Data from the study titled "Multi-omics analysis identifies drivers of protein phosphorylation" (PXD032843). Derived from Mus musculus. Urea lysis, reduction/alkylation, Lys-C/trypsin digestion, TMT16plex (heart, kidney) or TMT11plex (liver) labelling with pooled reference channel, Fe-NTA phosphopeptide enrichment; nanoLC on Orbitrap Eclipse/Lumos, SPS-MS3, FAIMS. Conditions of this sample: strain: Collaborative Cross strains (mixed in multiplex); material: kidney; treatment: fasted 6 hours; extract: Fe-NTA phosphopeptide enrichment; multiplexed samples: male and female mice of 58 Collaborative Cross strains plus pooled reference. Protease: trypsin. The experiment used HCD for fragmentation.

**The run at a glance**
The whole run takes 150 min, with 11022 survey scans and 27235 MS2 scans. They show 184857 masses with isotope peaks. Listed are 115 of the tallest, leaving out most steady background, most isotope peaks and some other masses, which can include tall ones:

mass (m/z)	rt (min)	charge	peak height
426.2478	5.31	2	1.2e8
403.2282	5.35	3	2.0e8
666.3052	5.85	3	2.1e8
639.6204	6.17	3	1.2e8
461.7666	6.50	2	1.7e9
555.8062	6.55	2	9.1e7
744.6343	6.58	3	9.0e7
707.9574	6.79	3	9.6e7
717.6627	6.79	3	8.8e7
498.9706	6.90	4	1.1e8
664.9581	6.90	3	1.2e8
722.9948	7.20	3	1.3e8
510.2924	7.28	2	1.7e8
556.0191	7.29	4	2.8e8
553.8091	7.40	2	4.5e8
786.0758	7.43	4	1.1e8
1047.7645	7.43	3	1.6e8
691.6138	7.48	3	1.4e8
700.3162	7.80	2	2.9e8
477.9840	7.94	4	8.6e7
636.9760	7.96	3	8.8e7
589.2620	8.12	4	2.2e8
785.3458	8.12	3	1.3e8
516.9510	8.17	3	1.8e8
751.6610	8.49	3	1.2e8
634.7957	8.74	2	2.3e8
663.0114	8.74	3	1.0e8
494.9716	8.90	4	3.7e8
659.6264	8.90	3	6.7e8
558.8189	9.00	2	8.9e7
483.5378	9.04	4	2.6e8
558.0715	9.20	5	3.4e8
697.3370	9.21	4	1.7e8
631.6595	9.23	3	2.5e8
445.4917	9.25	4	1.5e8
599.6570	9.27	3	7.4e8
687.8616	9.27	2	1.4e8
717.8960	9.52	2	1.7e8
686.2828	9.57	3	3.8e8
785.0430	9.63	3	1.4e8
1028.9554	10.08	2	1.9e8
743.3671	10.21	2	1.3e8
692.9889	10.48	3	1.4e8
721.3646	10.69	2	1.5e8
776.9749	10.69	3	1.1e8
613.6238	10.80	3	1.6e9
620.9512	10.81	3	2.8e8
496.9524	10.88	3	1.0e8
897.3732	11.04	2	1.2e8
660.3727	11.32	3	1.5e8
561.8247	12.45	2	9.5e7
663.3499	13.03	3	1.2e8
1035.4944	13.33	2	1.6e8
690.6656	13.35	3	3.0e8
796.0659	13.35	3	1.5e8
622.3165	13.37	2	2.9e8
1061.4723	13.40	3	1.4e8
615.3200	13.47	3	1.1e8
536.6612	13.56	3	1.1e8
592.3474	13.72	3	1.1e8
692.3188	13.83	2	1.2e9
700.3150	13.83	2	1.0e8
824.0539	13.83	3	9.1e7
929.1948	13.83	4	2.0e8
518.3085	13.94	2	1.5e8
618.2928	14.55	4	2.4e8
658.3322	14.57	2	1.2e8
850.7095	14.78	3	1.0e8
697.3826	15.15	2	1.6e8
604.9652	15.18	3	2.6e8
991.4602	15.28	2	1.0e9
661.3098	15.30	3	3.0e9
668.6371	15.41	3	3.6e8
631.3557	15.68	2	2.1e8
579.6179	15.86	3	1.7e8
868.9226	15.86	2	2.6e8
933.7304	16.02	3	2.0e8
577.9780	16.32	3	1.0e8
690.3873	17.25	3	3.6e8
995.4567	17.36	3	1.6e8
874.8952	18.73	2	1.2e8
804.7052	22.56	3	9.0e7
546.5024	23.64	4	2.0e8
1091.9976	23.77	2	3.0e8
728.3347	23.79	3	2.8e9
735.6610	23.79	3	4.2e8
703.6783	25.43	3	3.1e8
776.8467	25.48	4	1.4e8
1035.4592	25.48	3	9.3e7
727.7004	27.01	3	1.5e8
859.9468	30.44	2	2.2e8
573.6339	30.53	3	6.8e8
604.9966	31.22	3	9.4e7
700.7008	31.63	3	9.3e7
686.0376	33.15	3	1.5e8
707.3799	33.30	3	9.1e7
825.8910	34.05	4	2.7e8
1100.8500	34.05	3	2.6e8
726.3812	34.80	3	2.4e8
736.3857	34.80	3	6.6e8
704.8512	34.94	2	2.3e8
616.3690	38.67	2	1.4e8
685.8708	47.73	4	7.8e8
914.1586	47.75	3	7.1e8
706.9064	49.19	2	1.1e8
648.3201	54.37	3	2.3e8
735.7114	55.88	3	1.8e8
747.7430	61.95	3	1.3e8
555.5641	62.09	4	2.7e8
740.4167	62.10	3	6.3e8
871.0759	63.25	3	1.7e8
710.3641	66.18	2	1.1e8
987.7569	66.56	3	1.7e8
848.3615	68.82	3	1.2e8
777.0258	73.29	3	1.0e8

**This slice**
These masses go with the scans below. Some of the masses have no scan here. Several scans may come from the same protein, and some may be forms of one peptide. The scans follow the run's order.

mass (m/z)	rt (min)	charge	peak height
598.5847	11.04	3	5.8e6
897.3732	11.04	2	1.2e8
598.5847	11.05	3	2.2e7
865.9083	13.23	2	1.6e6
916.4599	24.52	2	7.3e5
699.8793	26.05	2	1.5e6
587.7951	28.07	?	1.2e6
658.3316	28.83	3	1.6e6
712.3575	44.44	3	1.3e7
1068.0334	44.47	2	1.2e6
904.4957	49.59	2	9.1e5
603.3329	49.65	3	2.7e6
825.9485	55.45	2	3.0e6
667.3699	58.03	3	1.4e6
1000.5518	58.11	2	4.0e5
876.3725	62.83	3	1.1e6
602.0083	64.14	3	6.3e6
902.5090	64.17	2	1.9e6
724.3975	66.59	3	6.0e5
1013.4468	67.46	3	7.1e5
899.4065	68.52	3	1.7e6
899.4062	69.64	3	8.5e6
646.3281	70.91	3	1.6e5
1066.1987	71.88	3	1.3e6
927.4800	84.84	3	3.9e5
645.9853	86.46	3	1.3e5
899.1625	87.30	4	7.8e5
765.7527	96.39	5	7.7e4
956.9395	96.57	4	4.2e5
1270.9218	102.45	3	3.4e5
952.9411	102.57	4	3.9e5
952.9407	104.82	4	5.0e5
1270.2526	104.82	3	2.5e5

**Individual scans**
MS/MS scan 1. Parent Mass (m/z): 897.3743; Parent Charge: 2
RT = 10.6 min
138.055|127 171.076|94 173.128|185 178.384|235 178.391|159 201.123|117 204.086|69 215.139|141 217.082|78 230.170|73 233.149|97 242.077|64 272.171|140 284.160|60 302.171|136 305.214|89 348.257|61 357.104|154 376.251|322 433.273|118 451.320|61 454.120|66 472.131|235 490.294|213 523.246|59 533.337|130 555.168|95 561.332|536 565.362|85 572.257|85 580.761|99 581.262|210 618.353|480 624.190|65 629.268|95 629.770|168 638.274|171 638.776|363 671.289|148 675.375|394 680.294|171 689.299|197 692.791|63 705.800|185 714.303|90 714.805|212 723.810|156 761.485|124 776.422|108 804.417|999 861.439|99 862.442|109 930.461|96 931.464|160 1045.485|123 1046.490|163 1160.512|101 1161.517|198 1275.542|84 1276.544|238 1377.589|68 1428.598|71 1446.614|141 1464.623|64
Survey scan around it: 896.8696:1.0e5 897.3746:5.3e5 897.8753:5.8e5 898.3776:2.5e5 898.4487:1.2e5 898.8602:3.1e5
Fragment assignments: 233.15 (y2 +LT); 376.25 (b1 +(tmtpro)-A); 433.27 (b2 +G); 490.29 (b3 +G); 561.33 (b4 +A); 618.35 (b5 +G); 675.38 (b6 +G); 804.42 (b7 +E); 861.44 (b8 +G); 215.14 (y2-H2O); 302.17 (y3-H2O); 930.46 (b9-H3PO4); 1045.49 (b10-H3PO4); 1160.51 (b11-H3PO4); 1275.54 (b12-H3PO4); 348.26 (a1); 533.34 (a4); 776.42 (a7); 305.21 (cleaved tag); 862.44 (b8 M+1)
Possible identities: {"(tmtpro)-AGGAGGEGS(ph)DDDTSLT": "99%"}

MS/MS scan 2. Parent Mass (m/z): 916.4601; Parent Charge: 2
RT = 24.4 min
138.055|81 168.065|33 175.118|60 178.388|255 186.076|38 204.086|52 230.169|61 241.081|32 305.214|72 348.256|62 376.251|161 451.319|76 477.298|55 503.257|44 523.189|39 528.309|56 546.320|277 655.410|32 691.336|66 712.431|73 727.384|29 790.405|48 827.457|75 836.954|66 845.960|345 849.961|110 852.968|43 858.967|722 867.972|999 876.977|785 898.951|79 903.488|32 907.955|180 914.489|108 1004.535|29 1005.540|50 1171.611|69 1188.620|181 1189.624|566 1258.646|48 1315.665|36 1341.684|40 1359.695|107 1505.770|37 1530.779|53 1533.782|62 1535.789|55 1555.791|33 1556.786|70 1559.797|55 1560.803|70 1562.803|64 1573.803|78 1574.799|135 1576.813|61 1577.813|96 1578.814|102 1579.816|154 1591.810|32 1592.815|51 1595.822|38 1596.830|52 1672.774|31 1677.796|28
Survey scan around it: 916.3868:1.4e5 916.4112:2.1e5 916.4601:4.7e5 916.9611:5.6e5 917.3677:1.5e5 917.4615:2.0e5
Fragment assignments: 175.12 (y1 +R); 503.26 (y5); 691.34 (y7 +ST); 790.41 (y8 +V); 903.49 (y9 +L); 1004.54 (y10 +T); 1188.62 (y12 +PS); 376.25 (b1 +(tmtpro)-A); 477.30 (b2 +T); 546.32 (b3-H3PO4); 348.26 (a1); 305.21 (cleaved tag)
Possible identities: {"(tmtpro)-ATS(ph)PSTLVSTGPSSR": "99%"}

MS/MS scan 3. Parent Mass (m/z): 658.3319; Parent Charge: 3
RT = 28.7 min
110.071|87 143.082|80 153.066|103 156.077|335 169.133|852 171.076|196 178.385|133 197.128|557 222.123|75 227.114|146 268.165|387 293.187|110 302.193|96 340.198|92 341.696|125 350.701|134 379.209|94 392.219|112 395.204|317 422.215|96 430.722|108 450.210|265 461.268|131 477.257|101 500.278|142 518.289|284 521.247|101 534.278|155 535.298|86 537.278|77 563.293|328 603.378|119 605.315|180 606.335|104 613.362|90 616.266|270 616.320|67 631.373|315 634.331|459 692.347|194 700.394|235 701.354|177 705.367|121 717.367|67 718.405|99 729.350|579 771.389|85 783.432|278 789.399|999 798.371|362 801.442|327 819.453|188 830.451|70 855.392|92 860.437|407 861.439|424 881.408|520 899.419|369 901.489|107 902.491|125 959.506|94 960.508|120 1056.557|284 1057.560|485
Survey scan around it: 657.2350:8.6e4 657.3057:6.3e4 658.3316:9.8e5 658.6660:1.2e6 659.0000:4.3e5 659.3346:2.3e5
Fragment assignments: 156.08 (y1 +H); 227.11 (y2 +A); 340.20 (y3 +L); 477.26 (y4 +H); 534.28 (y5 +G); 605.32 (y6 +A); 692.35 (y7 +S); 789.40 (y8 +P); 395.20 (y8^2+); 860.44 (y9 +A); 430.72 (y9^2+); 959.51 (y10 +V); 1056.56 (y11 +P); 616.27 (b3 +(tmtpro)-SS(ph)G); 729.35 (b4 +L); 771.39 (y8-H2O); 461.27 (b2-H3PO4); 518.29 (b3-H3PO4); 631.37 (b4-H3PO4); 718.41 (b5-H3PO4); 798.37 (b5-H2O); 819.45 (b6-H3PO4); 899.42 (b6-H2O); 701.35 (a4); 169.13 (int(PV-CO)); 197.13 (int(PV)); 268.17 (int(PVA)); 379.21 (int(AGHL)); 450.21 (int(PSAGH)); 563.29 (int(PSAGHL)); 110.07 (immonium H); 861.44 (y9 M+1)
Possible identities: {"(tmtpro)-SS(ph)GLSTPVAPSAGHLAH": "70%", "(tmtpro)-S(ph)SGLSTPVAPSAGHLAH": "25%"}

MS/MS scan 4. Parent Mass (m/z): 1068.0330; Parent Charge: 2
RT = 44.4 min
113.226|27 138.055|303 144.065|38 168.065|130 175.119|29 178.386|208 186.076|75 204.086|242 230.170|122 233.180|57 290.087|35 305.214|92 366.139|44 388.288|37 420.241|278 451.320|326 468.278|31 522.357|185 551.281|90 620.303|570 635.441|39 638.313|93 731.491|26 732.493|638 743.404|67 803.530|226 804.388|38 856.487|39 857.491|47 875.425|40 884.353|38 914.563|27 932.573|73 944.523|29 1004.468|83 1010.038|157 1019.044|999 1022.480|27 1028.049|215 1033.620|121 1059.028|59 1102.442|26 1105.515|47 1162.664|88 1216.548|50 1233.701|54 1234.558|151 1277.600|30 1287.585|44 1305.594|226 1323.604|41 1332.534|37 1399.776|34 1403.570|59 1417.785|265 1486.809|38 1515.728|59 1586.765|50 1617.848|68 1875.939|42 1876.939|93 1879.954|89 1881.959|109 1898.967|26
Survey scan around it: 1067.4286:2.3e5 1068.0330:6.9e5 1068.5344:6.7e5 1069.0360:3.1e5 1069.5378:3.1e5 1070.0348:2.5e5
Fragment assignments: 451.32 (y1 +K(tmtpro)); 522.36 (y2 +A); 635.44 (y3 +L); 732.49 (y4 +P); 803.53 (y5 +A); 932.57 (y6 +E); 1033.62 (y7 +T); 1162.66 (y8 +E); 1233.70 (y9 +A); 1417.79 (y11 +PS); 420.24 (b1 +(tmtpro)-D); 551.28 (b2 +M); 1102.44 (b7); 1332.53 (b9 +TE); 1403.57 (b10 +A); 914.56 (y6-H2O); 1399.78 (y11-H2O); 1486.81 (y12-H3PO4); 1617.85 (y13-H3PO4); 620.30 (b3-H3PO4); 804.39 (b5-H3PO4); 884.35 (b5-H2O); 875.43 (b6-H3PO4); 1004.47 (b7-H3PO4); 1105.52 (b8-H3PO4); 1234.56 (b9-H3PO4); 1305.59 (b10-H3PO4); 1515.73 (b12-H3PO4); 1586.77 (b13-H3PO4); 1019.04 (precursor-H3PO4^2+); 1059.03 (precursor-H2O^2+); 305.21 (cleaved tag)
Possible identities: {"(tmtpro)-DMS(ph)PSAETEAPLAK(tmtpro)": "95%"}

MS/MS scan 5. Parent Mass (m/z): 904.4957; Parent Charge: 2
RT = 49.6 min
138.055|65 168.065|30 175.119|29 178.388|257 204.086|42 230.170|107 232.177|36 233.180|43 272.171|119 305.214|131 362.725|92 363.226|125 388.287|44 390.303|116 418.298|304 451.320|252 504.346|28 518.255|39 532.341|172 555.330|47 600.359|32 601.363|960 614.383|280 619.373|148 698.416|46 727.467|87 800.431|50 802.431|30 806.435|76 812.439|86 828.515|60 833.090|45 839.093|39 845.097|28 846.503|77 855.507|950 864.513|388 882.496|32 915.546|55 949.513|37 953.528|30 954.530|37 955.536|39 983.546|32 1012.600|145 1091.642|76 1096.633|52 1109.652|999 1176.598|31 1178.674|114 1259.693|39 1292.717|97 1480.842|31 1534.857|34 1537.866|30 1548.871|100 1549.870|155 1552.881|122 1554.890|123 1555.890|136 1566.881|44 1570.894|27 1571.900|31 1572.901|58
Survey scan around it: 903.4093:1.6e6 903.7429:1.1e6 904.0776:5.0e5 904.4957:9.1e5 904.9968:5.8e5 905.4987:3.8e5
Fragment assignments: 451.32 (y1 +K(tmtpro)); 614.38 (y2 +Y); 727.47 (y3 +I); 828.52 (y4 +T); 915.55 (y5 +S); 1012.60 (y6 +P); 1109.65 (y7 +P); 555.33 (y7^2+); 418.30 (b1 +(tmtpro)-L); 532.34 (b2 +N); 1091.64 (y7-H2O); 1178.67 (y8-H3PO4); 1292.72 (y9-H3PO4); 601.36 (b3-H3PO4); 698.42 (b4-H3PO4); 882.50 (b6-H3PO4); 983.55 (b7-H3PO4); 1096.63 (b8-H3PO4); 1176.60 (b8-H2O); 1259.69 (b9-H3PO4); 390.30 (a1); 504.35 (a2); 855.51 (precursor-H3PO4^2+); 305.21 (cleaved tag)
Possible identities: {"(tmtpro)-LNS(ph)PPSTIYK(tmtpro)": "99%"}

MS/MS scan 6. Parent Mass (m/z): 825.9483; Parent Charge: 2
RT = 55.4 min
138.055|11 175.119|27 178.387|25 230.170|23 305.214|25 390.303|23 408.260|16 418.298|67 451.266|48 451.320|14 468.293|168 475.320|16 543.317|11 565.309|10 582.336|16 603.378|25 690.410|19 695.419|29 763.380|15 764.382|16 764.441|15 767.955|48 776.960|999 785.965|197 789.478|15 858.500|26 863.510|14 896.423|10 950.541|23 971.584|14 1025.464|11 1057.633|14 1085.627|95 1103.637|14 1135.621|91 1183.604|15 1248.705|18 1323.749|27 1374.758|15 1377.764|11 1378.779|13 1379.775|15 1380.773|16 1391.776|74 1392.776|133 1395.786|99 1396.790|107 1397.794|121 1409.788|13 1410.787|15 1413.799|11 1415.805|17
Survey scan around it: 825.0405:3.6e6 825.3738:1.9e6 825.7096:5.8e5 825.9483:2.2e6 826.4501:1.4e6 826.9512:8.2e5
Fragment assignments: 175.12 (y1 +R); 468.29 (y4 +PPV); 582.34 (y5 +N); 695.42 (y6 +L); 418.30 (b1 +(tmtpro)-L); 475.32 (b2 +G); 603.38 (b3 +Q); 690.41 (b4 +S); 789.48 (b5 +V); 1183.60 (b8 +S(ph)LN); 451.27 (y4-NH3); 565.31 (y5-NH3); 764.44 (y7-H3PO4); 863.51 (y8-H3PO4); 950.54 (y9-H3PO4); 1135.62 (y11-H3PO4); 858.50 (b6-H3PO4); 971.58 (b7-H3PO4); 1085.63 (b8-H3PO4); 390.30 (a1); 776.96 (precursor-H3PO4^2+); 305.21 (cleaved tag)
Possible identities: {"(tmtpro)-LGQSVS(ph)LNPPVR": "99%"}

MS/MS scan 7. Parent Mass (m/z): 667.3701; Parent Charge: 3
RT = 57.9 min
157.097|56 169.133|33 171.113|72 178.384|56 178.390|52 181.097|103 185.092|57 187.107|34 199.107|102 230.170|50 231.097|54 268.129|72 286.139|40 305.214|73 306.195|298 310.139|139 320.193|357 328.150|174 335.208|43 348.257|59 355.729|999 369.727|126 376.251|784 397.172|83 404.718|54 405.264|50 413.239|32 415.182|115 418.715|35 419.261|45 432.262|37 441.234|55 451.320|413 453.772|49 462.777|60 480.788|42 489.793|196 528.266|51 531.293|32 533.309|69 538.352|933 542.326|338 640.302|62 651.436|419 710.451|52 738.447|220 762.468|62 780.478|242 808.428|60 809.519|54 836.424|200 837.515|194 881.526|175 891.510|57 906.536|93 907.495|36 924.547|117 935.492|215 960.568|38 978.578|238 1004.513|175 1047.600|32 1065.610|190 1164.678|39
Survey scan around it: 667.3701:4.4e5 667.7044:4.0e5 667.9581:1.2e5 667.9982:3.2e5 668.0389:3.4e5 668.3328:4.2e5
Fragment assignments: 451.32 (y1 +K(tmtpro)); 538.35 (y2 +S); 651.44 (y3 +L); 780.48 (y4 +E); 881.53 (y5 +T); 978.58 (y6 +P); 489.79 (y6^2+); 1065.61 (y7 +S); 533.31 (y7^2+); 1164.68 (y8 +V); 376.25 (b1 +(tmtpro)-A); 640.30 (b3 +PS(ph)); 836.42 (b5 +PV); 935.49 (b6 +V); 762.47 (y4-H2O); 432.26 (y5-H2O^2+); 960.57 (y6-H2O); 480.79 (y6-H2O^2+); 1047.60 (y7-H2O); 542.33 (b3-H3PO4); 738.45 (b5-H3PO4); 837.52 (b6-H3PO4); 924.55 (b7-H3PO4); 1004.51 (b7-H2O); 348.26 (a1); 808.43 (a5); 907.50 (a6); 157.10 (int(SP-CO)); 171.11 (int(PT-CO)); 181.10 (int(PT-H2O)); 185.09 (int(SP)); 187.11 (int(VS)); 199.11 (int(PT)); 231.10 (int(TE)); 268.13 (int(SPT-H2O)); 286.14 (int(SPT)); 310.14 (int(PTE-H2O)); 328.15 (int(PTE)); 415.18 (int(SPTE)); 441.23 (int(PTEL)); 528.27 (int(PTELS)); 305.21 (cleaved tag)
Possible identities: {"(tmtpro)-APS(ph)PVVSPTELSK(tmtpro)": "99%"}

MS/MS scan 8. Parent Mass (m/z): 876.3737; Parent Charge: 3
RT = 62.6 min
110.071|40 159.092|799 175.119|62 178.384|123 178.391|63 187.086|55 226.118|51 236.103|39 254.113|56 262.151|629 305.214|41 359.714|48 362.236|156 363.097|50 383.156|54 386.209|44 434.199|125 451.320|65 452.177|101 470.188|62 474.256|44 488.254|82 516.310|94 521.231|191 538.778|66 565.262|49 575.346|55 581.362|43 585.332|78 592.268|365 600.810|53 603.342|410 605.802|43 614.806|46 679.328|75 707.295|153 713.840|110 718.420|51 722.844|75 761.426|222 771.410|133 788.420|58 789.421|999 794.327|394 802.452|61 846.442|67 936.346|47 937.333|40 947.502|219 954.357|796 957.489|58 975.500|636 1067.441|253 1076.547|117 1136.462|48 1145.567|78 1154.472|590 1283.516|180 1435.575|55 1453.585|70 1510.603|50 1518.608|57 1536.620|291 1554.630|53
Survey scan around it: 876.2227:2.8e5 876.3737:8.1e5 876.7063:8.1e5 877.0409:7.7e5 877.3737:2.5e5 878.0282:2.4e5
Fragment assignments: 175.12 (y1 +R); 262.15 (y2 +S); 434.20 (y4 +GD); 521.23 (y5 +S); 592.27 (y6 +A); 707.30 (y7 +D); 794.33 (y8 +S); 954.36 (y9 +C(cam)); 1067.44 (y10 +L); 1154.47 (y11 +S); 1283.52 (y12 +E); 362.24 (b1 +(tmtpro)-G); 516.31 (b3 +PG); 603.34 (b4 +S); 789.42 (b5 +W); 975.50 (b6 +W); 1076.55 (b7 +T); 936.35 (y9-H2O); 937.33 (y9-NH3); 1136.46 (y11-H2O); 1453.59 (y14-H3PO4); 1554.63 (y15-H3PO4); 585.33 (b4-H2O); 771.41 (b5-H2O); 957.49 (b6-H2O); 1145.57 (b8-H3PO4); 575.35 (a4); 761.43 (a5); 947.50 (a6); 363.10 (int(C(cam)SD)); 159.09 (immonium W); 305.21 (cleaved tag)
Possible identities: {"(tmtpro)-GPGSWWTS(ph)TESLC(cam)SDASGDSR": "75%", "(tmtpro)-GPGSWWTST(ph)ESLC(cam)SDASGDSR": "20%"}

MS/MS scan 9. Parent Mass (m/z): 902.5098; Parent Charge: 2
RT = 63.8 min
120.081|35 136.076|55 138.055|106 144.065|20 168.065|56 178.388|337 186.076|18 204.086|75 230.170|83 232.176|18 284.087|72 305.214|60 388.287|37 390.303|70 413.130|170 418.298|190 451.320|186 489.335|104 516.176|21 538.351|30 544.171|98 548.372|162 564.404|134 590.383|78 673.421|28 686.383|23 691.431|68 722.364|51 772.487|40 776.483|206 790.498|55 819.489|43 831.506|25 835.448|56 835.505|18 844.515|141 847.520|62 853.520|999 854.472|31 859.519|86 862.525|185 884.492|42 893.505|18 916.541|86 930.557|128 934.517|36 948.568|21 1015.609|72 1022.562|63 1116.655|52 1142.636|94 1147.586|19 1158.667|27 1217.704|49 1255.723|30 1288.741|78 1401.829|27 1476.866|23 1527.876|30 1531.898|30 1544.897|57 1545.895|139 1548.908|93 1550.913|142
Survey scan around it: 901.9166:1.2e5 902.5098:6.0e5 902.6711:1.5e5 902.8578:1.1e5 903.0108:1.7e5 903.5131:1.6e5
Fragment assignments: 451.32 (y1 +K(tmtpro)); 564.40 (y2 +L); 776.48 (y4 +PD); 847.52 (y5 +A); 418.30 (b1 +(tmtpro)-L); 489.34 (b2 +A); 590.38 (b3 +T); 691.43 (b4 +T); 790.50 (b5 +V); 916.54 (y6-H3PO4); 1015.61 (y7-H3PO4); 1116.66 (y8-H3PO4); 1217.70 (y9-H3PO4); 1288.74 (y10-H3PO4); 673.42 (b4-H2O); 772.49 (b5-H2O); 859.52 (b6-H3PO4); 930.56 (b7-H3PO4); 1142.64 (b9-H3PO4); 1255.72 (b10-H3PO4); 390.30 (a1); 853.52 (precursor-H3PO4^2+); 893.51 (precursor-H2O^2+); 305.21 (cleaved tag)
Possible identities: {"(tmtpro)-LATTVS(ph)APDLK(tmtpro)": "99%"}

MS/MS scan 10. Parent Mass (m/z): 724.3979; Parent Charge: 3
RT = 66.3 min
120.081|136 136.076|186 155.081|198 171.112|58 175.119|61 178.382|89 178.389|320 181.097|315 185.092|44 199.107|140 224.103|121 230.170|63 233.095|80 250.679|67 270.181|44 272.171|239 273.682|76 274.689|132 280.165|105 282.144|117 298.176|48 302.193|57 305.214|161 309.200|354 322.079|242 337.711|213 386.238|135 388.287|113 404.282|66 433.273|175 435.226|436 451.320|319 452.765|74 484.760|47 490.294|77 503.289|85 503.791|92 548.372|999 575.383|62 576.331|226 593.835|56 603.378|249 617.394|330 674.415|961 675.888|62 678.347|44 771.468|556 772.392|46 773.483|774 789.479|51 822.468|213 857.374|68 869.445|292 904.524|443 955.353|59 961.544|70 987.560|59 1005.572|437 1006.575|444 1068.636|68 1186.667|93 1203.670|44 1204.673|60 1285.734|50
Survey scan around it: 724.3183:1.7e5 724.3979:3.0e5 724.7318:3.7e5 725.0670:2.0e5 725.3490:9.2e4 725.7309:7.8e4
Fragment assignments: 451.32 (y1 +K(tmtpro)); 548.37 (y2 +P); 274.69 (y2^2+); 772.39 (y4 +GS(ph)); 869.45 (y5 +P); 435.23 (y5^2+); 484.76 (y6^2+ +V); 433.27 (b1 +(tmtpro)-Q); 490.29 (b2 +G); 603.38 (b3 +I); 674.42 (b4 +A); 773.48 (b5 +V); 904.52 (b6 +M); 1005.57 (b7 +T); 1203.67 (b9 +PT); 617.39 (y3-H3PO4); 309.20 (y3-H3PO4^2+); 337.71 (y4-H3PO4^2+); 771.47 (y5-H3PO4); 386.24 (y5-H3PO4^2+); 1068.64 (y8-H3PO4); 987.56 (b7-H2O); 575.38 (a3); 155.08 (int(PG)); 171.11 (int(GI)); 181.10 (int(TP-H2O)); 199.11 (int(TP)); 233.10 (int(MT)); 280.17 (int(PTV-H2O)); 298.18 (int(PTV)); 322.08 (int(PGS(ph))); 305.21 (cleaved tag); 1006.58 (b7 M+1); 1204.67 (b9 M+1)
Possible identities: {"(tmtpro)-QGIAVMTPTVPGS(ph)PK(tmtpro)": "99%"}

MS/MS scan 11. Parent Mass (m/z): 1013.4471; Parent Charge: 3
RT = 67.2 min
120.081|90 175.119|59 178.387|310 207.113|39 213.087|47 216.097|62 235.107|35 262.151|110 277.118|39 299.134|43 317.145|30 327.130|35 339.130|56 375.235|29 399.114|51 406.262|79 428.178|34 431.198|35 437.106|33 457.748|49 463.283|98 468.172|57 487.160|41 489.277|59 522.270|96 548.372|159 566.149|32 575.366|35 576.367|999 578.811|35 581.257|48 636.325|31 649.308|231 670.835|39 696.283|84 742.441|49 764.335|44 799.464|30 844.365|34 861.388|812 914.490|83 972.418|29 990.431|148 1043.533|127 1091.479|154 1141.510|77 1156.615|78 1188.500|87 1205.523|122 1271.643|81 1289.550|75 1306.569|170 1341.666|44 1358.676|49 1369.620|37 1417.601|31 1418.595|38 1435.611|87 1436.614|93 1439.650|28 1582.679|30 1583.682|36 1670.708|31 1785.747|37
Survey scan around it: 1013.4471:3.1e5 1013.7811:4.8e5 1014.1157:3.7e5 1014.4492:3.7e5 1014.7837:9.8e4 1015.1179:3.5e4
Fragment assignments: 175.12 (y1 +R); 262.15 (y2 +S); 375.24 (y3 +I); 489.28 (y4 +N); 649.31 (y5 +C(cam)); 764.34 (y6 +D); 861.39 (y7 +P); 431.20 (y7^2+); 990.43 (y8 +E); 1091.48 (y9 +T); 1205.52 (y10 +N); 1306.57 (y11 +T); 1435.61 (y12 +E); 1582.68 (y13 +F); 406.26 (b1 +(tmtpro)-T); 463.28 (b2 +G); 576.37 (b3 +L); 1141.51 (b8); 1369.62 (b10 +LD); 844.37 (y7-NH3); 972.42 (y8-H2O); 1188.50 (y10-NH3); 1289.55 (y11-NH3); 1417.60 (y12-H2O); 1418.60 (y12-NH3); 742.44 (b5-H3PO4); 799.46 (b6-H3PO4); 914.49 (b7-H3PO4); 1043.53 (b8-H3PO4); 1156.62 (b9-H3PO4); 1271.64 (b10-H3PO4); 1358.68 (b11-H3PO4); 548.37 (a3); 207.11 (int(SF-CO)); 213.09 (int(PD)); 216.10 (int(TN)); 235.11 (int(SF)); 277.12 (int(FE)); 299.13 (int(TNT-H2O)); 317.15 (int(TNT)); 437.11 (int(PS(ph)GD)); 487.16 (int(PDC(cam)N)); 566.15 (int(PS(ph)GDE)); 120.08 (immonium F); 1436.61 (y12 M+1); 1583.68 (y13 M+1)
Possible identities: {"(tmtpro)-TGLPS(ph)GDELDSFETNTEPDC(cam)NISR": "99%"}

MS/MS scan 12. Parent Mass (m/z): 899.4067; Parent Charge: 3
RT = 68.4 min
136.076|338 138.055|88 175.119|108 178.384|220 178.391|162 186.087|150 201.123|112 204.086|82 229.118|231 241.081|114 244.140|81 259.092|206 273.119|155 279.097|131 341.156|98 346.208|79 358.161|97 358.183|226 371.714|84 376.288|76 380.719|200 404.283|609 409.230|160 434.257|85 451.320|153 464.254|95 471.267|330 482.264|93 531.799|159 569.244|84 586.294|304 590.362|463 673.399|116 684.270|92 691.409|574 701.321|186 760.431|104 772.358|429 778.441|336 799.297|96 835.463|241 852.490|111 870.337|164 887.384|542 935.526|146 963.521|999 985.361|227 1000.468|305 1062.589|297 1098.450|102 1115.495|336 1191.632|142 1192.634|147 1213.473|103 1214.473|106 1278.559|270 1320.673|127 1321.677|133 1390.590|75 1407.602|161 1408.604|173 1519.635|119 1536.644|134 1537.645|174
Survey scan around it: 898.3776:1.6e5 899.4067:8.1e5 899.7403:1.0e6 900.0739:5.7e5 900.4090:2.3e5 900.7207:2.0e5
Fragment assignments: 175.12 (y1 +R); 569.24 (y4 +INS(ph)); 684.27 (y5 +D); 799.30 (y6 +D); 870.34 (y7 +A); 985.36 (y8 +D); 1098.45 (y9 +L); 1213.47 (y10 +D); 404.28 (b1 +(tmtpro)-V); 590.36 (b2 +W); 691.41 (b3 +T); 778.44 (b4 +S); 835.46 (b5 +G); 963.52 (b6 +Q); 1062.59 (b7 +V); 1191.63 (b8 +E); 1320.67 (b9 +E); 244.14 (y2-H3PO4); 358.18 (y3-H3PO4); 471.27 (y4-H3PO4); 586.29 (y5-H3PO4); 701.32 (y6-H3PO4); 772.36 (y7-H3PO4); 887.38 (y8-H3PO4); 1000.47 (y9-H3PO4); 1115.50 (y10-H3PO4); 1278.56 (y11-H3PO4); 1407.60 (y12-H3PO4); 1536.64 (y13-H3PO4); 673.40 (b3-H2O); 760.43 (b4-H2O); 376.29 (a1); 935.53 (a6); 186.09 (int(GQ)); 201.12 (int(VE-CO)); 229.12 (int(VE)); 241.08 (int(EE-H2O)); 259.09 (int(EE)); 273.12 (int(SGQ)); 279.10 (int(YD)); 358.16 (int(VEE)); 136.08 (immonium Y); 1192.63 (b8 M+1); 1214.47 (y10 M+1); 1321.68 (b9 M+1); 1408.60 (y12-H3PO4 M+1); 1537.65 (y13-H3PO4 M+1)
Possible identities: {"(tmtpro)-VWTSGQVEEYDLDADDINS(ph)R": "99%"}

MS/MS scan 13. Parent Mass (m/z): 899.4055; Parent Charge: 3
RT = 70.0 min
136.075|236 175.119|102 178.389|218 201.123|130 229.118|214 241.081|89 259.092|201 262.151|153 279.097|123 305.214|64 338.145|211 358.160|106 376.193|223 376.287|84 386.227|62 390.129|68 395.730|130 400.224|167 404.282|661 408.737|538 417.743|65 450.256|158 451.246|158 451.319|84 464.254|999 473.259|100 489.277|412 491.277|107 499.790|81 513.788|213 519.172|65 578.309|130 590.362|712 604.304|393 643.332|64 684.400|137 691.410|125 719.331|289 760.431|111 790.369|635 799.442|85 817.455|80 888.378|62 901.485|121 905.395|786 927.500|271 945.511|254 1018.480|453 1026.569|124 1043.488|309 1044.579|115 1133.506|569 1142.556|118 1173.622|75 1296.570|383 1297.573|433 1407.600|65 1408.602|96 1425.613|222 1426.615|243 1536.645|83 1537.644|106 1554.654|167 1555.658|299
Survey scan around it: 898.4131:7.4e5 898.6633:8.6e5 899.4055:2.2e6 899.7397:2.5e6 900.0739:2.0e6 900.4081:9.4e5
The same precursor as scan 12, but 2 min later. A modification may sit on another residue here, which would move the fragments between the two sites. Recurring here: scan 12's b1, b2, b3 and y1.
Fragment assignments: 175.12 (y1 +R); 262.15 (y2 +S); 376.19 (y3 +N); 489.28 (y4 +I); 604.30 (y5 +D); 719.33 (y6 +D); 790.37 (y7 +A); 905.40 (y8 +D); 1018.48 (y9 +L); 1133.51 (y10 +D); 1296.57 (y11 +Y); 1425.61 (y12 +E); 1554.65 (y13 +E); 404.28 (b1 +(tmtpro)-V); 590.36 (b2 +W); 691.41 (b3 +T); 1043.49 (b6 +S(ph)GQ); 1142.56 (b7 +V); 1407.60 (y12-H2O); 1536.65 (y13-H2O); 760.43 (b4-H3PO4); 817.46 (b5-H3PO4); 945.51 (b6-H3PO4); 1044.58 (b7-H3PO4); 1173.62 (b8-H3PO4); 376.29 (a1); 201.12 (int(VE-CO)); 229.12 (int(VE)); 241.08 (int(EE-H2O)); 259.09 (int(EE)); 279.10 (int(YD)); 358.16 (int(VEE)); 136.08 (immonium Y); 305.21 (cleaved tag); 1297.57 (y11 M+1); 1408.60 (y12-H2O M+1); 1426.62 (y12 M+1); 1537.64 (y13-H2O M+1); 1555.66 (y13 M+1)
Possible identities: {"(tmtpro)-VWTS(ph)GQVEEYDLDADDINSR": "95%"}

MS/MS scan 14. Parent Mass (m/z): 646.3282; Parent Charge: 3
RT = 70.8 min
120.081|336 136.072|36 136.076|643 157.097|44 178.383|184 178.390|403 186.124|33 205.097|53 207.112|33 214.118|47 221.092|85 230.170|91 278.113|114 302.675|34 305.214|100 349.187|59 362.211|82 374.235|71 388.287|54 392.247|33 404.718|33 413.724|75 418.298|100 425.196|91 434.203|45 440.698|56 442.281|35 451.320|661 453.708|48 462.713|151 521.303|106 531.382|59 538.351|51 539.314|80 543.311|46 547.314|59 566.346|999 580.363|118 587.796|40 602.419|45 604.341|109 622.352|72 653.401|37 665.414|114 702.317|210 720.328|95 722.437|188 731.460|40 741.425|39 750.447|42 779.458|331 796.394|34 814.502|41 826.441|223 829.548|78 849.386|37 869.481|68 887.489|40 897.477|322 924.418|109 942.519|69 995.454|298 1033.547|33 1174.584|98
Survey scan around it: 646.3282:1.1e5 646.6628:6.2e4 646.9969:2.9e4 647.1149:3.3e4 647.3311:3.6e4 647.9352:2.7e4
Fragment assignments: 451.32 (y1 +K(tmtpro)); 566.35 (y2 +D); 665.41 (y3 +V); 722.44 (y4 +G); 779.46 (y5 +G); 942.52 (y6 +Y); 392.25 (b1 +(tmtpro)-S); 539.31 (b2 +F); 720.33 (b3 +T(ph)); 924.42 (b5 +FG); 995.45 (b6 +A); 521.30 (b2-H2O); 622.35 (b3-H3PO4); 702.32 (b3-H2O); 849.39 (b4-H2O); 826.44 (b5-H3PO4); 897.48 (b6-H3PO4); 1174.58 (b9-H3PO4); 157.10 (int(GV)); 205.10 (int(FG)); 214.12 (int(GGV)); 221.09 (int(YG)); 278.11 (int(YGG)); 120.08 (immonium F); 136.08 (immonium Y); 305.21 (cleaved tag)
Possible identities: {"(tmtpro)-SFT(ph)FGAYGGVDK(tmtpro)": "50%", "(tmtpro)-S(ph)FTFGAYGGVDK(tmtpro)": "45%"}

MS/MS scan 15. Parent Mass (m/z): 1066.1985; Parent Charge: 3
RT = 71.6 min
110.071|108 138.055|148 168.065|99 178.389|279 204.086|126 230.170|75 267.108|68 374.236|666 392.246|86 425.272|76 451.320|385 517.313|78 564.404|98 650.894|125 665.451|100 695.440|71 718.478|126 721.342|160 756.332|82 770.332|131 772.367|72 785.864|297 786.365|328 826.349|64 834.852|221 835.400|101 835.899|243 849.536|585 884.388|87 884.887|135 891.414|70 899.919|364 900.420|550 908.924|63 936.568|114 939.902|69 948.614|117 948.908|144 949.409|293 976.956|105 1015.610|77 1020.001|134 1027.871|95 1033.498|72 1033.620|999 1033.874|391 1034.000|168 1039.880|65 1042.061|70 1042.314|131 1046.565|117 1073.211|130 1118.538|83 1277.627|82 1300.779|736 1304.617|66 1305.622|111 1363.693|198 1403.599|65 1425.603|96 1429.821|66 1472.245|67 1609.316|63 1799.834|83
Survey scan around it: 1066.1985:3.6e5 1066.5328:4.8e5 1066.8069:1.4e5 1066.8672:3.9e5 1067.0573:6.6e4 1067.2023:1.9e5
Fragment assignments: 451.32 (y1 +K(tmtpro)); 564.40 (y2 +L); 665.45 (y3 +T); 849.54 (y5 +PS); 425.27 (y5^2+); 936.57 (y6 +S); 1033.62 (y7 +P); 517.31 (y7^2+); 1300.78 (y10 +PGL); 650.89 (y10^2+); 1429.82 (y11 +E); 834.85 (b13^2+); 884.39 (b14^2+ +V); 948.91 (b15^2+ +E); 1015.61 (y7-H2O); 1118.54 (b10-H3PO4); 1304.62 (b11-H3PO4); 721.34 (b12-H3PO4^2+); 785.86 (b13-H3PO4^2+); 835.40 (b14-H3PO4^2+); 899.92 (b15-H3PO4^2+); 939.90 (b15-H2O^2+); 976.96 (b17-H3PO4^2+); 267.11 (int(HE)); 110.07 (immonium H); 786.37 (b13-H3PO4^2+ M+1); 884.89 (b14^2+ M+1); 900.42 (b15-H3PO4^2+ M+1); 949.41 (b15^2+ M+1)
Possible identities: {"(tmtpro)-S(ph)PGSGSQSSGWHEVEPGLPSPSTLK(tmtpro)": "65%", "(tmtpro)-SPGS(ph)GSQSSGWHEVEPGLPSPSTLK(tmtpro)": "15%", "(tmtpro)-SPGSGS(ph)QSSGWHEVEPGLPSPSTLK(tmtpro)": "15%"}

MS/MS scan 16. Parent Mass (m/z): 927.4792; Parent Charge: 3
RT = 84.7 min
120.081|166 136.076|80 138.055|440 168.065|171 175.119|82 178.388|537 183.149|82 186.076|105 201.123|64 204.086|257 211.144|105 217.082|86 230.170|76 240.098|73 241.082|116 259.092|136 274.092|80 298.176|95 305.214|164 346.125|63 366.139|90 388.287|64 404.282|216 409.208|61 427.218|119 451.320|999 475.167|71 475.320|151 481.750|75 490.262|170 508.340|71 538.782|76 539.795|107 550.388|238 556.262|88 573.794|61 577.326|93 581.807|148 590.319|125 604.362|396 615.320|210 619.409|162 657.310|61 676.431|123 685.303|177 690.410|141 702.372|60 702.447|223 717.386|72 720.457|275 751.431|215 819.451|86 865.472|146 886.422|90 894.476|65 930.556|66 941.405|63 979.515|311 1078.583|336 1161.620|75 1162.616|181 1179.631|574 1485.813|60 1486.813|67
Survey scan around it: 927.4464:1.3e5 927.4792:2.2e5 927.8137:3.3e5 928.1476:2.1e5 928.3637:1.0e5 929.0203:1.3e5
Fragment assignments: 451.32 (y1 +K(tmtpro)); 550.39 (y2 +V); 717.39 (y3 +S(ph)); 404.28 (b1 +(tmtpro)-V); 475.32 (b2 +A); 604.36 (b3 +E); 751.43 (b4 +F); 865.47 (b5 +N); 979.52 (b6 +N); 1078.58 (b7 +V); 1179.63 (b8 +T); 619.41 (y3-H3PO4); 720.46 (y4-H3PO4); 1161.62 (b8-H2O); 183.15 (int(PL-CO)); 201.12 (int(VT)); 211.14 (int(PL)); 217.08 (int(SE)); 241.08 (int(EE-H2O)); 259.09 (int(EE)); 298.18 (int(VTP)); 346.13 (int(SEE)); 427.22 (int(PLSE)); 475.17 (int(SEEE)); 556.26 (int(PLSEE)); 685.30 (int(PLSEEE)); 120.08 (immonium F); 305.21 (cleaved tag)
Possible identities: {"(tmtpro)-VAEFNNVTPLSEEEVTS(ph)VK(tmtpro)": "98%"}

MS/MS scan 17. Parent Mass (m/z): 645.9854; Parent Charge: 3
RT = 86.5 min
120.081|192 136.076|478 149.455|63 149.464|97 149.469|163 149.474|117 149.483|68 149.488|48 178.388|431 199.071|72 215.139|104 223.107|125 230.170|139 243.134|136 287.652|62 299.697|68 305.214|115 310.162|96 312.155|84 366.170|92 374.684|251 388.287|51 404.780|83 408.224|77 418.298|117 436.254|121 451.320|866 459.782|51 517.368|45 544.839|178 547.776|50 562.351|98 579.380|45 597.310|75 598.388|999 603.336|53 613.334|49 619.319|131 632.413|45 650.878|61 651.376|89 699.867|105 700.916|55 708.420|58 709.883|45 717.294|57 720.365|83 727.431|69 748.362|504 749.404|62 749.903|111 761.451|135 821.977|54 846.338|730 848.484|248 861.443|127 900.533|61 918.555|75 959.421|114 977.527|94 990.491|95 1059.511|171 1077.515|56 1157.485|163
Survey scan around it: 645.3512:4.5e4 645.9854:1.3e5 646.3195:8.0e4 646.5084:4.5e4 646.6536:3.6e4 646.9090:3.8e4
Fragment assignments: nothing assigned
Possible identities: unassigned

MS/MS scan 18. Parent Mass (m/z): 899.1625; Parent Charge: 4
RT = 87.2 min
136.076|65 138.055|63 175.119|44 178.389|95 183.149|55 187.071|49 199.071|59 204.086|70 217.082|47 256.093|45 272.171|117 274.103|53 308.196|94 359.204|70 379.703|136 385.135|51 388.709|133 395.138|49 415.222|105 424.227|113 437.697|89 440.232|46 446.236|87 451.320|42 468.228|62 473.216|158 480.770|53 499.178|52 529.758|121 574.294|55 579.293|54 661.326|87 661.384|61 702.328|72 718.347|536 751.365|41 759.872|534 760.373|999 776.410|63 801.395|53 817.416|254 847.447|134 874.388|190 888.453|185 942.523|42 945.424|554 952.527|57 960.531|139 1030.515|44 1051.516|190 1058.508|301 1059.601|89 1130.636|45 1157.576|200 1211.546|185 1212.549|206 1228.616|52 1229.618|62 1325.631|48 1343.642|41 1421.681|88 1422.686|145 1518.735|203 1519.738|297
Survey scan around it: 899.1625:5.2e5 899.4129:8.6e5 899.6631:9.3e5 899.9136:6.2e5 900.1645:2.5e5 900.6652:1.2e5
Fragment assignments: 175.12 (y1 +R); 272.17 (y2 +P); 359.20 (y3 +S); 446.24 (y4 +S); 574.29 (y5 +Q); 661.33 (y6 +S); 718.35 (y7 +G); 817.42 (y8 +V); 888.45 (y9 +A); 1051.52 (y10 +Y); 1211.55 (y11 +C(cam)); 1421.68 (y13 +PI); 1518.74 (y14 +P); 759.87 (y14^2+); 874.39 (b5); 945.42 (b6 +A); 1058.51 (b7 +L); 1157.58 (b8 +V); 1228.62 (b9 +A); 1343.64 (b10 +D); 751.37 (y14-NH3^2+); 661.38 (b4-H3PO4); 776.41 (b5-H3PO4); 847.45 (b6-H3PO4); 960.53 (b7-H3PO4); 1059.60 (b8-H3PO4); 1130.64 (b9-H3PO4); 1325.63 (b10-H2O); 1030.52 (a7); 187.07 (int(DA)); 199.07 (int(SE-H2O)); 217.08 (int(SE)); 256.09 (int(ADS-H2O)); 274.10 (int(ADS)); 308.20 (int(PPI)); 395.14 (int(C(cam)YA)); 468.23 (int(PPIC(cam))); 702.33 (int(PPIC(cam)YA)); 136.08 (immonium Y); 1212.55 (y11 M+1); 1229.62 (b9 M+1); 1422.69 (y13 M+1); 1519.74 (y14 M+1)
Possible identities: {"(tmtpro)-SSS(ph)LDALVADSEGEGGSEPPIC(cam)YAVGSQSSPR": "35%", "(tmtpro)-SS(ph)SLDALVADSEGEGGSEPPIC(cam)YAVGSQSSPR": "35%", "(tmtpro)-S(ph)SSLDALVADSEGEGGSEPPIC(cam)YAVGSQSSPR": "25%"}

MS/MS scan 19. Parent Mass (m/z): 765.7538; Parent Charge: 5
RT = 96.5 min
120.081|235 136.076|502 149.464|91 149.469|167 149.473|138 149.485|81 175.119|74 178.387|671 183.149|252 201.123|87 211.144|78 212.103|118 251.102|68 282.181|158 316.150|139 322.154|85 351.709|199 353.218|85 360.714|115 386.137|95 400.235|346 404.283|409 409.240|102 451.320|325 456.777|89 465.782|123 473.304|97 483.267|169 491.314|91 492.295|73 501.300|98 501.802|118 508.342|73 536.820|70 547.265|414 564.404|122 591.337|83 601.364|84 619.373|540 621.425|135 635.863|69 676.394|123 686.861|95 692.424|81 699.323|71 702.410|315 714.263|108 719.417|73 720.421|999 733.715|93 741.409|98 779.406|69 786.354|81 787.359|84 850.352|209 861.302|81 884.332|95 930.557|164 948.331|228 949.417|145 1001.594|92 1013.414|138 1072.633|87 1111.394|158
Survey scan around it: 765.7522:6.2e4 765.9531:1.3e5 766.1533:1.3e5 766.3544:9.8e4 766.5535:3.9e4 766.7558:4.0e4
Fragment assignments: 175.12 (y1 +R); 322.15 (y2 +M(ox)); 547.27 (y5 +PGA); 714.26 (y6 +S(ph)); 861.30 (y7 +M(ox)); 948.33 (y8 +S); 1111.39 (y9 +Y); 404.28 (b1 +(tmtpro)-V); 491.31 (b2 +S); 619.37 (b3 +Q); 720.42 (b4 +T); 930.56 (b6 +PI); 1001.59 (b7 +A); 1072.63 (b8 +A); 483.27 (y5-CH4SO); 850.35 (y8-H3PO4); 884.33 (y8-CH4SO); 1013.41 (y9-H3PO4); 473.30 (b2-H2O); 601.36 (b3-H2O); 702.41 (b4-H2O); 692.42 (a4); 183.15 (int(PI-CO)); 201.12 (int(SL)); 211.14 (int(PI)); 212.10 (int(PN)); 251.10 (int(SY)); 282.18 (int(PIA)); 316.15 (int(LSD)); 353.22 (int(PIAA)); 120.08 (immonium F); 136.08 (immonium Y)
Possible identities: {"(tmtpro)-VSQTPIAAGTGPNFSLSDLESSSYYSM(ox)S(ph)PGAM(ox)R": "90%"}

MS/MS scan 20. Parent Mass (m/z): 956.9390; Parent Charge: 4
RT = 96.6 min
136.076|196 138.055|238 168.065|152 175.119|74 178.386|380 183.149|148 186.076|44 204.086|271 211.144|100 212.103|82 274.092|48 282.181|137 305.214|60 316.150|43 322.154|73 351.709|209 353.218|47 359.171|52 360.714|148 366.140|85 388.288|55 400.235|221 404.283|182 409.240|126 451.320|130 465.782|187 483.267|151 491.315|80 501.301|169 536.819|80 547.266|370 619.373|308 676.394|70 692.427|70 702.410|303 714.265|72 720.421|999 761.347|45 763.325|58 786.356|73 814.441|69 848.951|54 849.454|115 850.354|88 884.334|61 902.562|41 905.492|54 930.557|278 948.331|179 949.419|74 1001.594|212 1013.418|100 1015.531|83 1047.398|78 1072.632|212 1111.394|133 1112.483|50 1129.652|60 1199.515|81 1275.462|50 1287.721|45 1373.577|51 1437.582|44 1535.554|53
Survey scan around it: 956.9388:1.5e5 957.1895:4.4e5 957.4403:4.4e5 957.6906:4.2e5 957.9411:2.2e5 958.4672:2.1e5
Same neutral mass as scan 19, at another charge and at about the same time. Shared peaks include scan 19's b7, b8, y1, y2, y5, y6, y8 and y9.
Fragment assignments: 175.12 (y1 +R); 322.15 (y2 +M(ox)); 547.27 (y5 +PGA); 714.27 (y6 +S(ph)); 948.33 (y8 +SM(ox)); 1111.39 (y9 +Y); 1535.55 (y13); 404.28 (b1 +(tmtpro)-V); 491.32 (b2 +S); 619.37 (b3 +Q); 720.42 (b4 +T); 930.56 (b6 +PI); 1001.59 (b7 +A); 1072.63 (b8 +A); 1129.65 (b9 +G); 1287.72 (b11 +TG); 483.27 (y5-CH4SO); 763.33 (y7-H3PO4); 850.35 (y8-H3PO4); 884.33 (y8-CH4SO); 1013.42 (y9-H3PO4); 1047.40 (y9-CH4SO); 1437.58 (y13-H3PO4); 702.41 (b4-H2O); 692.43 (a4); 902.56 (a6); 183.15 (int(PI-CO)); 211.14 (int(PI)); 212.10 (int(PN)); 282.18 (int(PIA)); 316.15 (int(LSD)); 353.22 (int(PIAA)); 359.17 (int(PNF)); 136.08 (immonium Y); 305.21 (cleaved tag)
Possible identities: {"(tmtpro)-VSQTPIAAGTGPNFSLSDLESSSYYSM(ox)S(ph)PGAM(ox)R": "98%"}

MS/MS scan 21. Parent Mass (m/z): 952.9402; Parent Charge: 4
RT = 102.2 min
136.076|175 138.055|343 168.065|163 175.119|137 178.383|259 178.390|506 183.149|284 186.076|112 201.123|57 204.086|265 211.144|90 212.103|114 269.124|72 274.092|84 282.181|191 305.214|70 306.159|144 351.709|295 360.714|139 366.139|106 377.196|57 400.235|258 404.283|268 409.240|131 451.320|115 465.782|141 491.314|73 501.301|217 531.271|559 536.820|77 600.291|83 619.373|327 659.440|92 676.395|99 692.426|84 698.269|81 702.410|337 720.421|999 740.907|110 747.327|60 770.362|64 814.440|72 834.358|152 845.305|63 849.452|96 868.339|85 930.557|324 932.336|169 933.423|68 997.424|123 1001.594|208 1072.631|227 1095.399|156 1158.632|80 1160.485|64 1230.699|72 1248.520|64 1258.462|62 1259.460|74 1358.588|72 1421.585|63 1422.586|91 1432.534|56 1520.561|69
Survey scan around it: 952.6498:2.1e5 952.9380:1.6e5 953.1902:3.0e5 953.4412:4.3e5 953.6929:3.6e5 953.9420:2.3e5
Relative to scan 20, the neutral mass is about 16.00 Da lighter. The peaks in common include that scan's b1, b2, b3, b4, b6, b7, b8 and y1. Shifted by that mass: that scan's y2 to 306.16, y5 to 531.27, y6 to 698.27, y8 to 932.34, y9 to 1095.40.
Fragment assignments: 175.12 (y1 +R); 306.16 (y2 +M); 377.20 (y3 +A); 531.27 (y5 +PG); 698.27 (y6 +S(ph)); 845.31 (y7 +M(ox)); 932.34 (y8 +S); 1095.40 (y9 +Y); 1258.46 (y10 +Y); 1432.53 (y12 +SS); 404.28 (b1 +(tmtpro)-V); 491.31 (b2 +S); 619.37 (b3 +Q); 720.42 (b4 +T); 930.56 (b6 +PI); 1001.59 (b7 +A); 1072.63 (b8 +A); 1230.70 (b10 +GT); 600.29 (y6-H3PO4); 747.33 (y7-H3PO4); 834.36 (y8-H3PO4); 868.34 (y8-CH4SO); 997.42 (y9-H3PO4); 1160.49 (y10-H3PO4); 1421.59 (y13-H3PO4); 702.41 (b4-H2O); 692.43 (a4); 183.15 (int(PI-CO)); 201.12 (int(SL)); 211.14 (int(PI)); 212.10 (int(PN)); 269.12 (int(GPN)); 282.18 (int(PIA)); 136.08 (immonium Y); 305.21 (cleaved tag); 1259.46 (y10 M+1); 1422.59 (y13-H3PO4 M+1)
Possible identities: {"(tmtpro)-VSQTPIAAGTGPNFSLSDLESSSYYSM(ox)S(ph)PGAMR": "99%"}

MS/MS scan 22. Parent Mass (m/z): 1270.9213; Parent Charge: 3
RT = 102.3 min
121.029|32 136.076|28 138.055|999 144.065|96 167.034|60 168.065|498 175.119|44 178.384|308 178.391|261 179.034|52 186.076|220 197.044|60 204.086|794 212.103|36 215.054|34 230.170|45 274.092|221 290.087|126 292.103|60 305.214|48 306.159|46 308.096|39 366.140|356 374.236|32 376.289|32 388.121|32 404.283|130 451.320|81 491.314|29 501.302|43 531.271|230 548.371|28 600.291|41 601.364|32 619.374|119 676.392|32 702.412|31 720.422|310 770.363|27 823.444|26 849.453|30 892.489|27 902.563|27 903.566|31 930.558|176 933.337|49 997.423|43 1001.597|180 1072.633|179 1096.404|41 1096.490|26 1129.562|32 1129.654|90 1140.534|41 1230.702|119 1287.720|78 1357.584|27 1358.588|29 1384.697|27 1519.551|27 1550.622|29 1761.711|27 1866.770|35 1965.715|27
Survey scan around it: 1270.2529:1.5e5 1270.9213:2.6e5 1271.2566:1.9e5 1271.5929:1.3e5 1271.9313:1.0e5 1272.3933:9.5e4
Fragment assignments: 175.12 (y1 +R); 306.16 (y2 +M); 531.27 (y5 +PGA); 1519.55 (y13); 404.28 (b1 +(tmtpro)-V); 491.31 (b2 +S); 619.37 (b3 +Q); 720.42 (b4 +T); 930.56 (b6 +PI); 1001.60 (b7 +A); 1072.63 (b8 +A); 1129.65 (b9 +G); 1230.70 (b10 +T); 1287.72 (b11 +G); 600.29 (y6-H3PO4); 997.42 (y9-H3PO4); 1550.62 (y14-H3PO4); 601.36 (b3-H2O); 702.41 (b4-H2O); 376.29 (a1); 902.56 (a6); 136.08 (immonium Y); 305.21 (cleaved tag); 903.57 (a6 M+1)
Possible identities: {"(tmtpro)-VSQTPIAAGTGPNFSLSDLESSSYYSM(ox)S(ph)PGAMR as its M+2 isotope": "95%"}

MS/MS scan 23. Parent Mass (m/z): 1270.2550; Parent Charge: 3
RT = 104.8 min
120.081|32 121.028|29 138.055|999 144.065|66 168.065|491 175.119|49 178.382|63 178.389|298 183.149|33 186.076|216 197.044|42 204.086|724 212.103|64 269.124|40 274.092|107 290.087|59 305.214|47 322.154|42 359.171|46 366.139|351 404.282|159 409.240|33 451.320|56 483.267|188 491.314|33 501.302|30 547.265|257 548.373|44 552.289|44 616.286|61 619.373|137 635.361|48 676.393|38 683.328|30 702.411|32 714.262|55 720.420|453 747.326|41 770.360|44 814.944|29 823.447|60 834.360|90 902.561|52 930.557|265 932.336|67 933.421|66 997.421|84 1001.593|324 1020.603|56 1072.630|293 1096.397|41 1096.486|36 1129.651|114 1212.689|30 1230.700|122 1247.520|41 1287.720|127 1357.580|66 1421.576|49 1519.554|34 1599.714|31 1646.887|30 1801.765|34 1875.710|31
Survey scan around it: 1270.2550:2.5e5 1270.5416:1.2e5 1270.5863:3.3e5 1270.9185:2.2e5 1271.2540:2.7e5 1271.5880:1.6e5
The same neutral mass as scan 21, in a different charge state, but 3 min later. A modification may sit on another residue here, which would move the fragments between the two sites. Shared peaks include that scan's b3, b4, b6, b7, b8, b10, y1 and y8.
Fragment assignments: 175.12 (y1 +R); 322.15 (y2 +M(ox)); 547.27 (y5 +PGA); 714.26 (y6 +S(ph)); 932.34 (y8 +SM); 1519.55 (y13); 404.28 (b1 +(tmtpro)-V); 491.31 (b2 +S); 619.37 (b3 +Q); 720.42 (b4 +T); 930.56 (b6 +PI); 1001.59 (b7 +A); 1072.63 (b8 +A); 1129.65 (b9 +G); 1230.70 (b10 +T); 1287.72 (b11 +G); 483.27 (y5-CH4SO); 616.29 (y6-H3PO4); 747.33 (y7-H3PO4); 834.36 (y8-H3PO4); 997.42 (y9-H3PO4); 1247.52 (y11-H3PO4); 1421.58 (y13-H3PO4); 702.41 (b4-H2O); 1212.69 (b10-H2O); 902.56 (a6); 269.12 (int(GPN)); 359.17 (int(PNF)); 120.08 (immonium F); 305.21 (cleaved tag)
Possible identities: {"(tmtpro)-VSQTPIAAGTGPNFSLSDLESSSYYSMS(ph)PGAM(ox)R": "99%"}

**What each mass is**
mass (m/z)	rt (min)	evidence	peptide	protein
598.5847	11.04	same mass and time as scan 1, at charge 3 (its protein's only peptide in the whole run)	(tmtpro)-AGGAGGEGS(ph)DDDTSLT	Stard10 (rests on one peptide)
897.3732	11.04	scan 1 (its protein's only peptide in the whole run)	(tmtpro)-AGGAGGEGS(ph)DDDTSLT	Stard10 (rests on one peptide)
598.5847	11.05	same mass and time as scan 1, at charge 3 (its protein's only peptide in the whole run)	(tmtpro)-AGGAGGEGS(ph)DDDTSLT	Stard10 (rests on one peptide)
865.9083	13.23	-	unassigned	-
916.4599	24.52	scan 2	(tmtpro)-ATS(ph)PSTLVSTGPSSR	Map4
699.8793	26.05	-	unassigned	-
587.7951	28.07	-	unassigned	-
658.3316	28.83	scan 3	(tmtpro)-SS(ph)GLSTPVAPSAGHLAH (site uncertain)	Kank2
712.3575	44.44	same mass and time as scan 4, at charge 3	(tmtpro)-DMS(ph)PSAETEAPLAK(tmtpro)	Map4
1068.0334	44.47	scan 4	(tmtpro)-DMS(ph)PSAETEAPLAK(tmtpro)	Map4
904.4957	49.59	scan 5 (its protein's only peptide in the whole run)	(tmtpro)-LNS(ph)PPSTIYK(tmtpro)	Fndc3b (rests on one peptide)
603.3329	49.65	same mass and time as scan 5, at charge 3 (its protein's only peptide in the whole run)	(tmtpro)-LNS(ph)PPSTIYK(tmtpro)	Fndc3b (rests on one peptide)
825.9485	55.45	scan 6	(tmtpro)-LGQSVS(ph)LNPPVR	Rem1
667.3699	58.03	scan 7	(tmtpro)-APS(ph)PVVSPTELSK(tmtpro)	Shank2
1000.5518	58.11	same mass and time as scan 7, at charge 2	(tmtpro)-APS(ph)PVVSPTELSK(tmtpro)	Shank2
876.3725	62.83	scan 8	(tmtpro)-GPGSWWTS(ph)TESLC(cam)SDASGDSR (site uncertain)	Kank2
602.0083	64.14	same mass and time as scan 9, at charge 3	(tmtpro)-LATTVS(ph)APDLK(tmtpro)	Map4
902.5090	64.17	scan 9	(tmtpro)-LATTVS(ph)APDLK(tmtpro)	Map4
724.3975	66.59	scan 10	(tmtpro)-QGIAVMTPTVPGS(ph)PK(tmtpro)	Shank2
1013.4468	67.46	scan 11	(tmtpro)-TGLPS(ph)GDELDSFETNTEPDC(cam)NISR	Arhgef28
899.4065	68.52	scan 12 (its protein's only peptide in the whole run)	(tmtpro)-VWTSGQVEEYDLDADDINS(ph)R	Aqp1 (rests on one peptide)
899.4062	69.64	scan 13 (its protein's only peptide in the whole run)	(tmtpro)-VWTS(ph)GQVEEYDLDADDINSR	Aqp1 (rests on one peptide)
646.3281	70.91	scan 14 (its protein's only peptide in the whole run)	(tmtpro)-SFT(ph)FGAYGGVDK(tmtpro) (site uncertain)	Rap1gap (rests on one peptide)
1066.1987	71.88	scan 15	(tmtpro)-S(ph)PGSGSQSSGWHEVEPGLPSPSTLK(tmtpro) (site uncertain)	Nfia
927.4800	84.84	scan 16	(tmtpro)-VAEFNNVTPLSEEEVTS(ph)VK(tmtpro)	Map4
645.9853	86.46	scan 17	unassigned	-
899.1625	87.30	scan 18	(tmtpro)-SSS(ph)LDALVADSEGEGGSEPPIC(cam)YAVGSQSSPR (site uncertain)	Arhgef28
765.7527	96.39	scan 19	(tmtpro)-VSQTPIAAGTGPNFSLSDLESSSYYSM(ox)S(ph)PGAM(ox)R	Nfia
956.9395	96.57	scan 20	(tmtpro)-VSQTPIAAGTGPNFSLSDLESSSYYSM(ox)S(ph)PGAM(ox)R	Nfia
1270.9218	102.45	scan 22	(tmtpro)-VSQTPIAAGTGPNFSLSDLESSSYYSM(ox)S(ph)PGAMR as its M+2 isotope	Nfia
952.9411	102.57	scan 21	(tmtpro)-VSQTPIAAGTGPNFSLSDLESSSYYSM(ox)S(ph)PGAMR	Nfia
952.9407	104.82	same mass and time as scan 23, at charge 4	(tmtpro)-VSQTPIAAGTGPNFSLSDLESSSYYSMS(ph)PGAM(ox)R	Nfia
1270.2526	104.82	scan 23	(tmtpro)-VSQTPIAAGTGPNFSLSDLESSSYYSMS(ph)PGAM(ox)R	Nfia

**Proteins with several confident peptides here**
- Scans 2, 4, 9 and 16: 4 peptides of Microtubule-associated protein 4 (Map4, P27546). These scans cover residues 496-528, 783-797 and 896-906 of its 1125 residues.
- Scans 3 and 8: 2 peptides of KN motif and ankyrin repeat domain-containing protein 2 (Kank2, Q8BX02). These scans cover residues 76-96 and 173-189 of its 843 residues.
- Scans 7 and 10: 2 peptides of SH3 and multiple ankyrin repeat domains protein 2 (Shank2, Q80Z38). These scans cover residues 444-458 and 1332-1344 of its 1476 residues.
- Scans 11 and 18: 2 peptides of Rho guanine nucleotide exchange factor 28 (Arhgef28, P97433). These scans cover residues 476-531 of its 1700 residues.
- Scans 15, 19, 20, 21, 22 and 23: 2 peptides of Nuclear factor 1 A-type (Nfia, Q02780). These scans cover residues 254-286 and 323-347 of its 532 residues.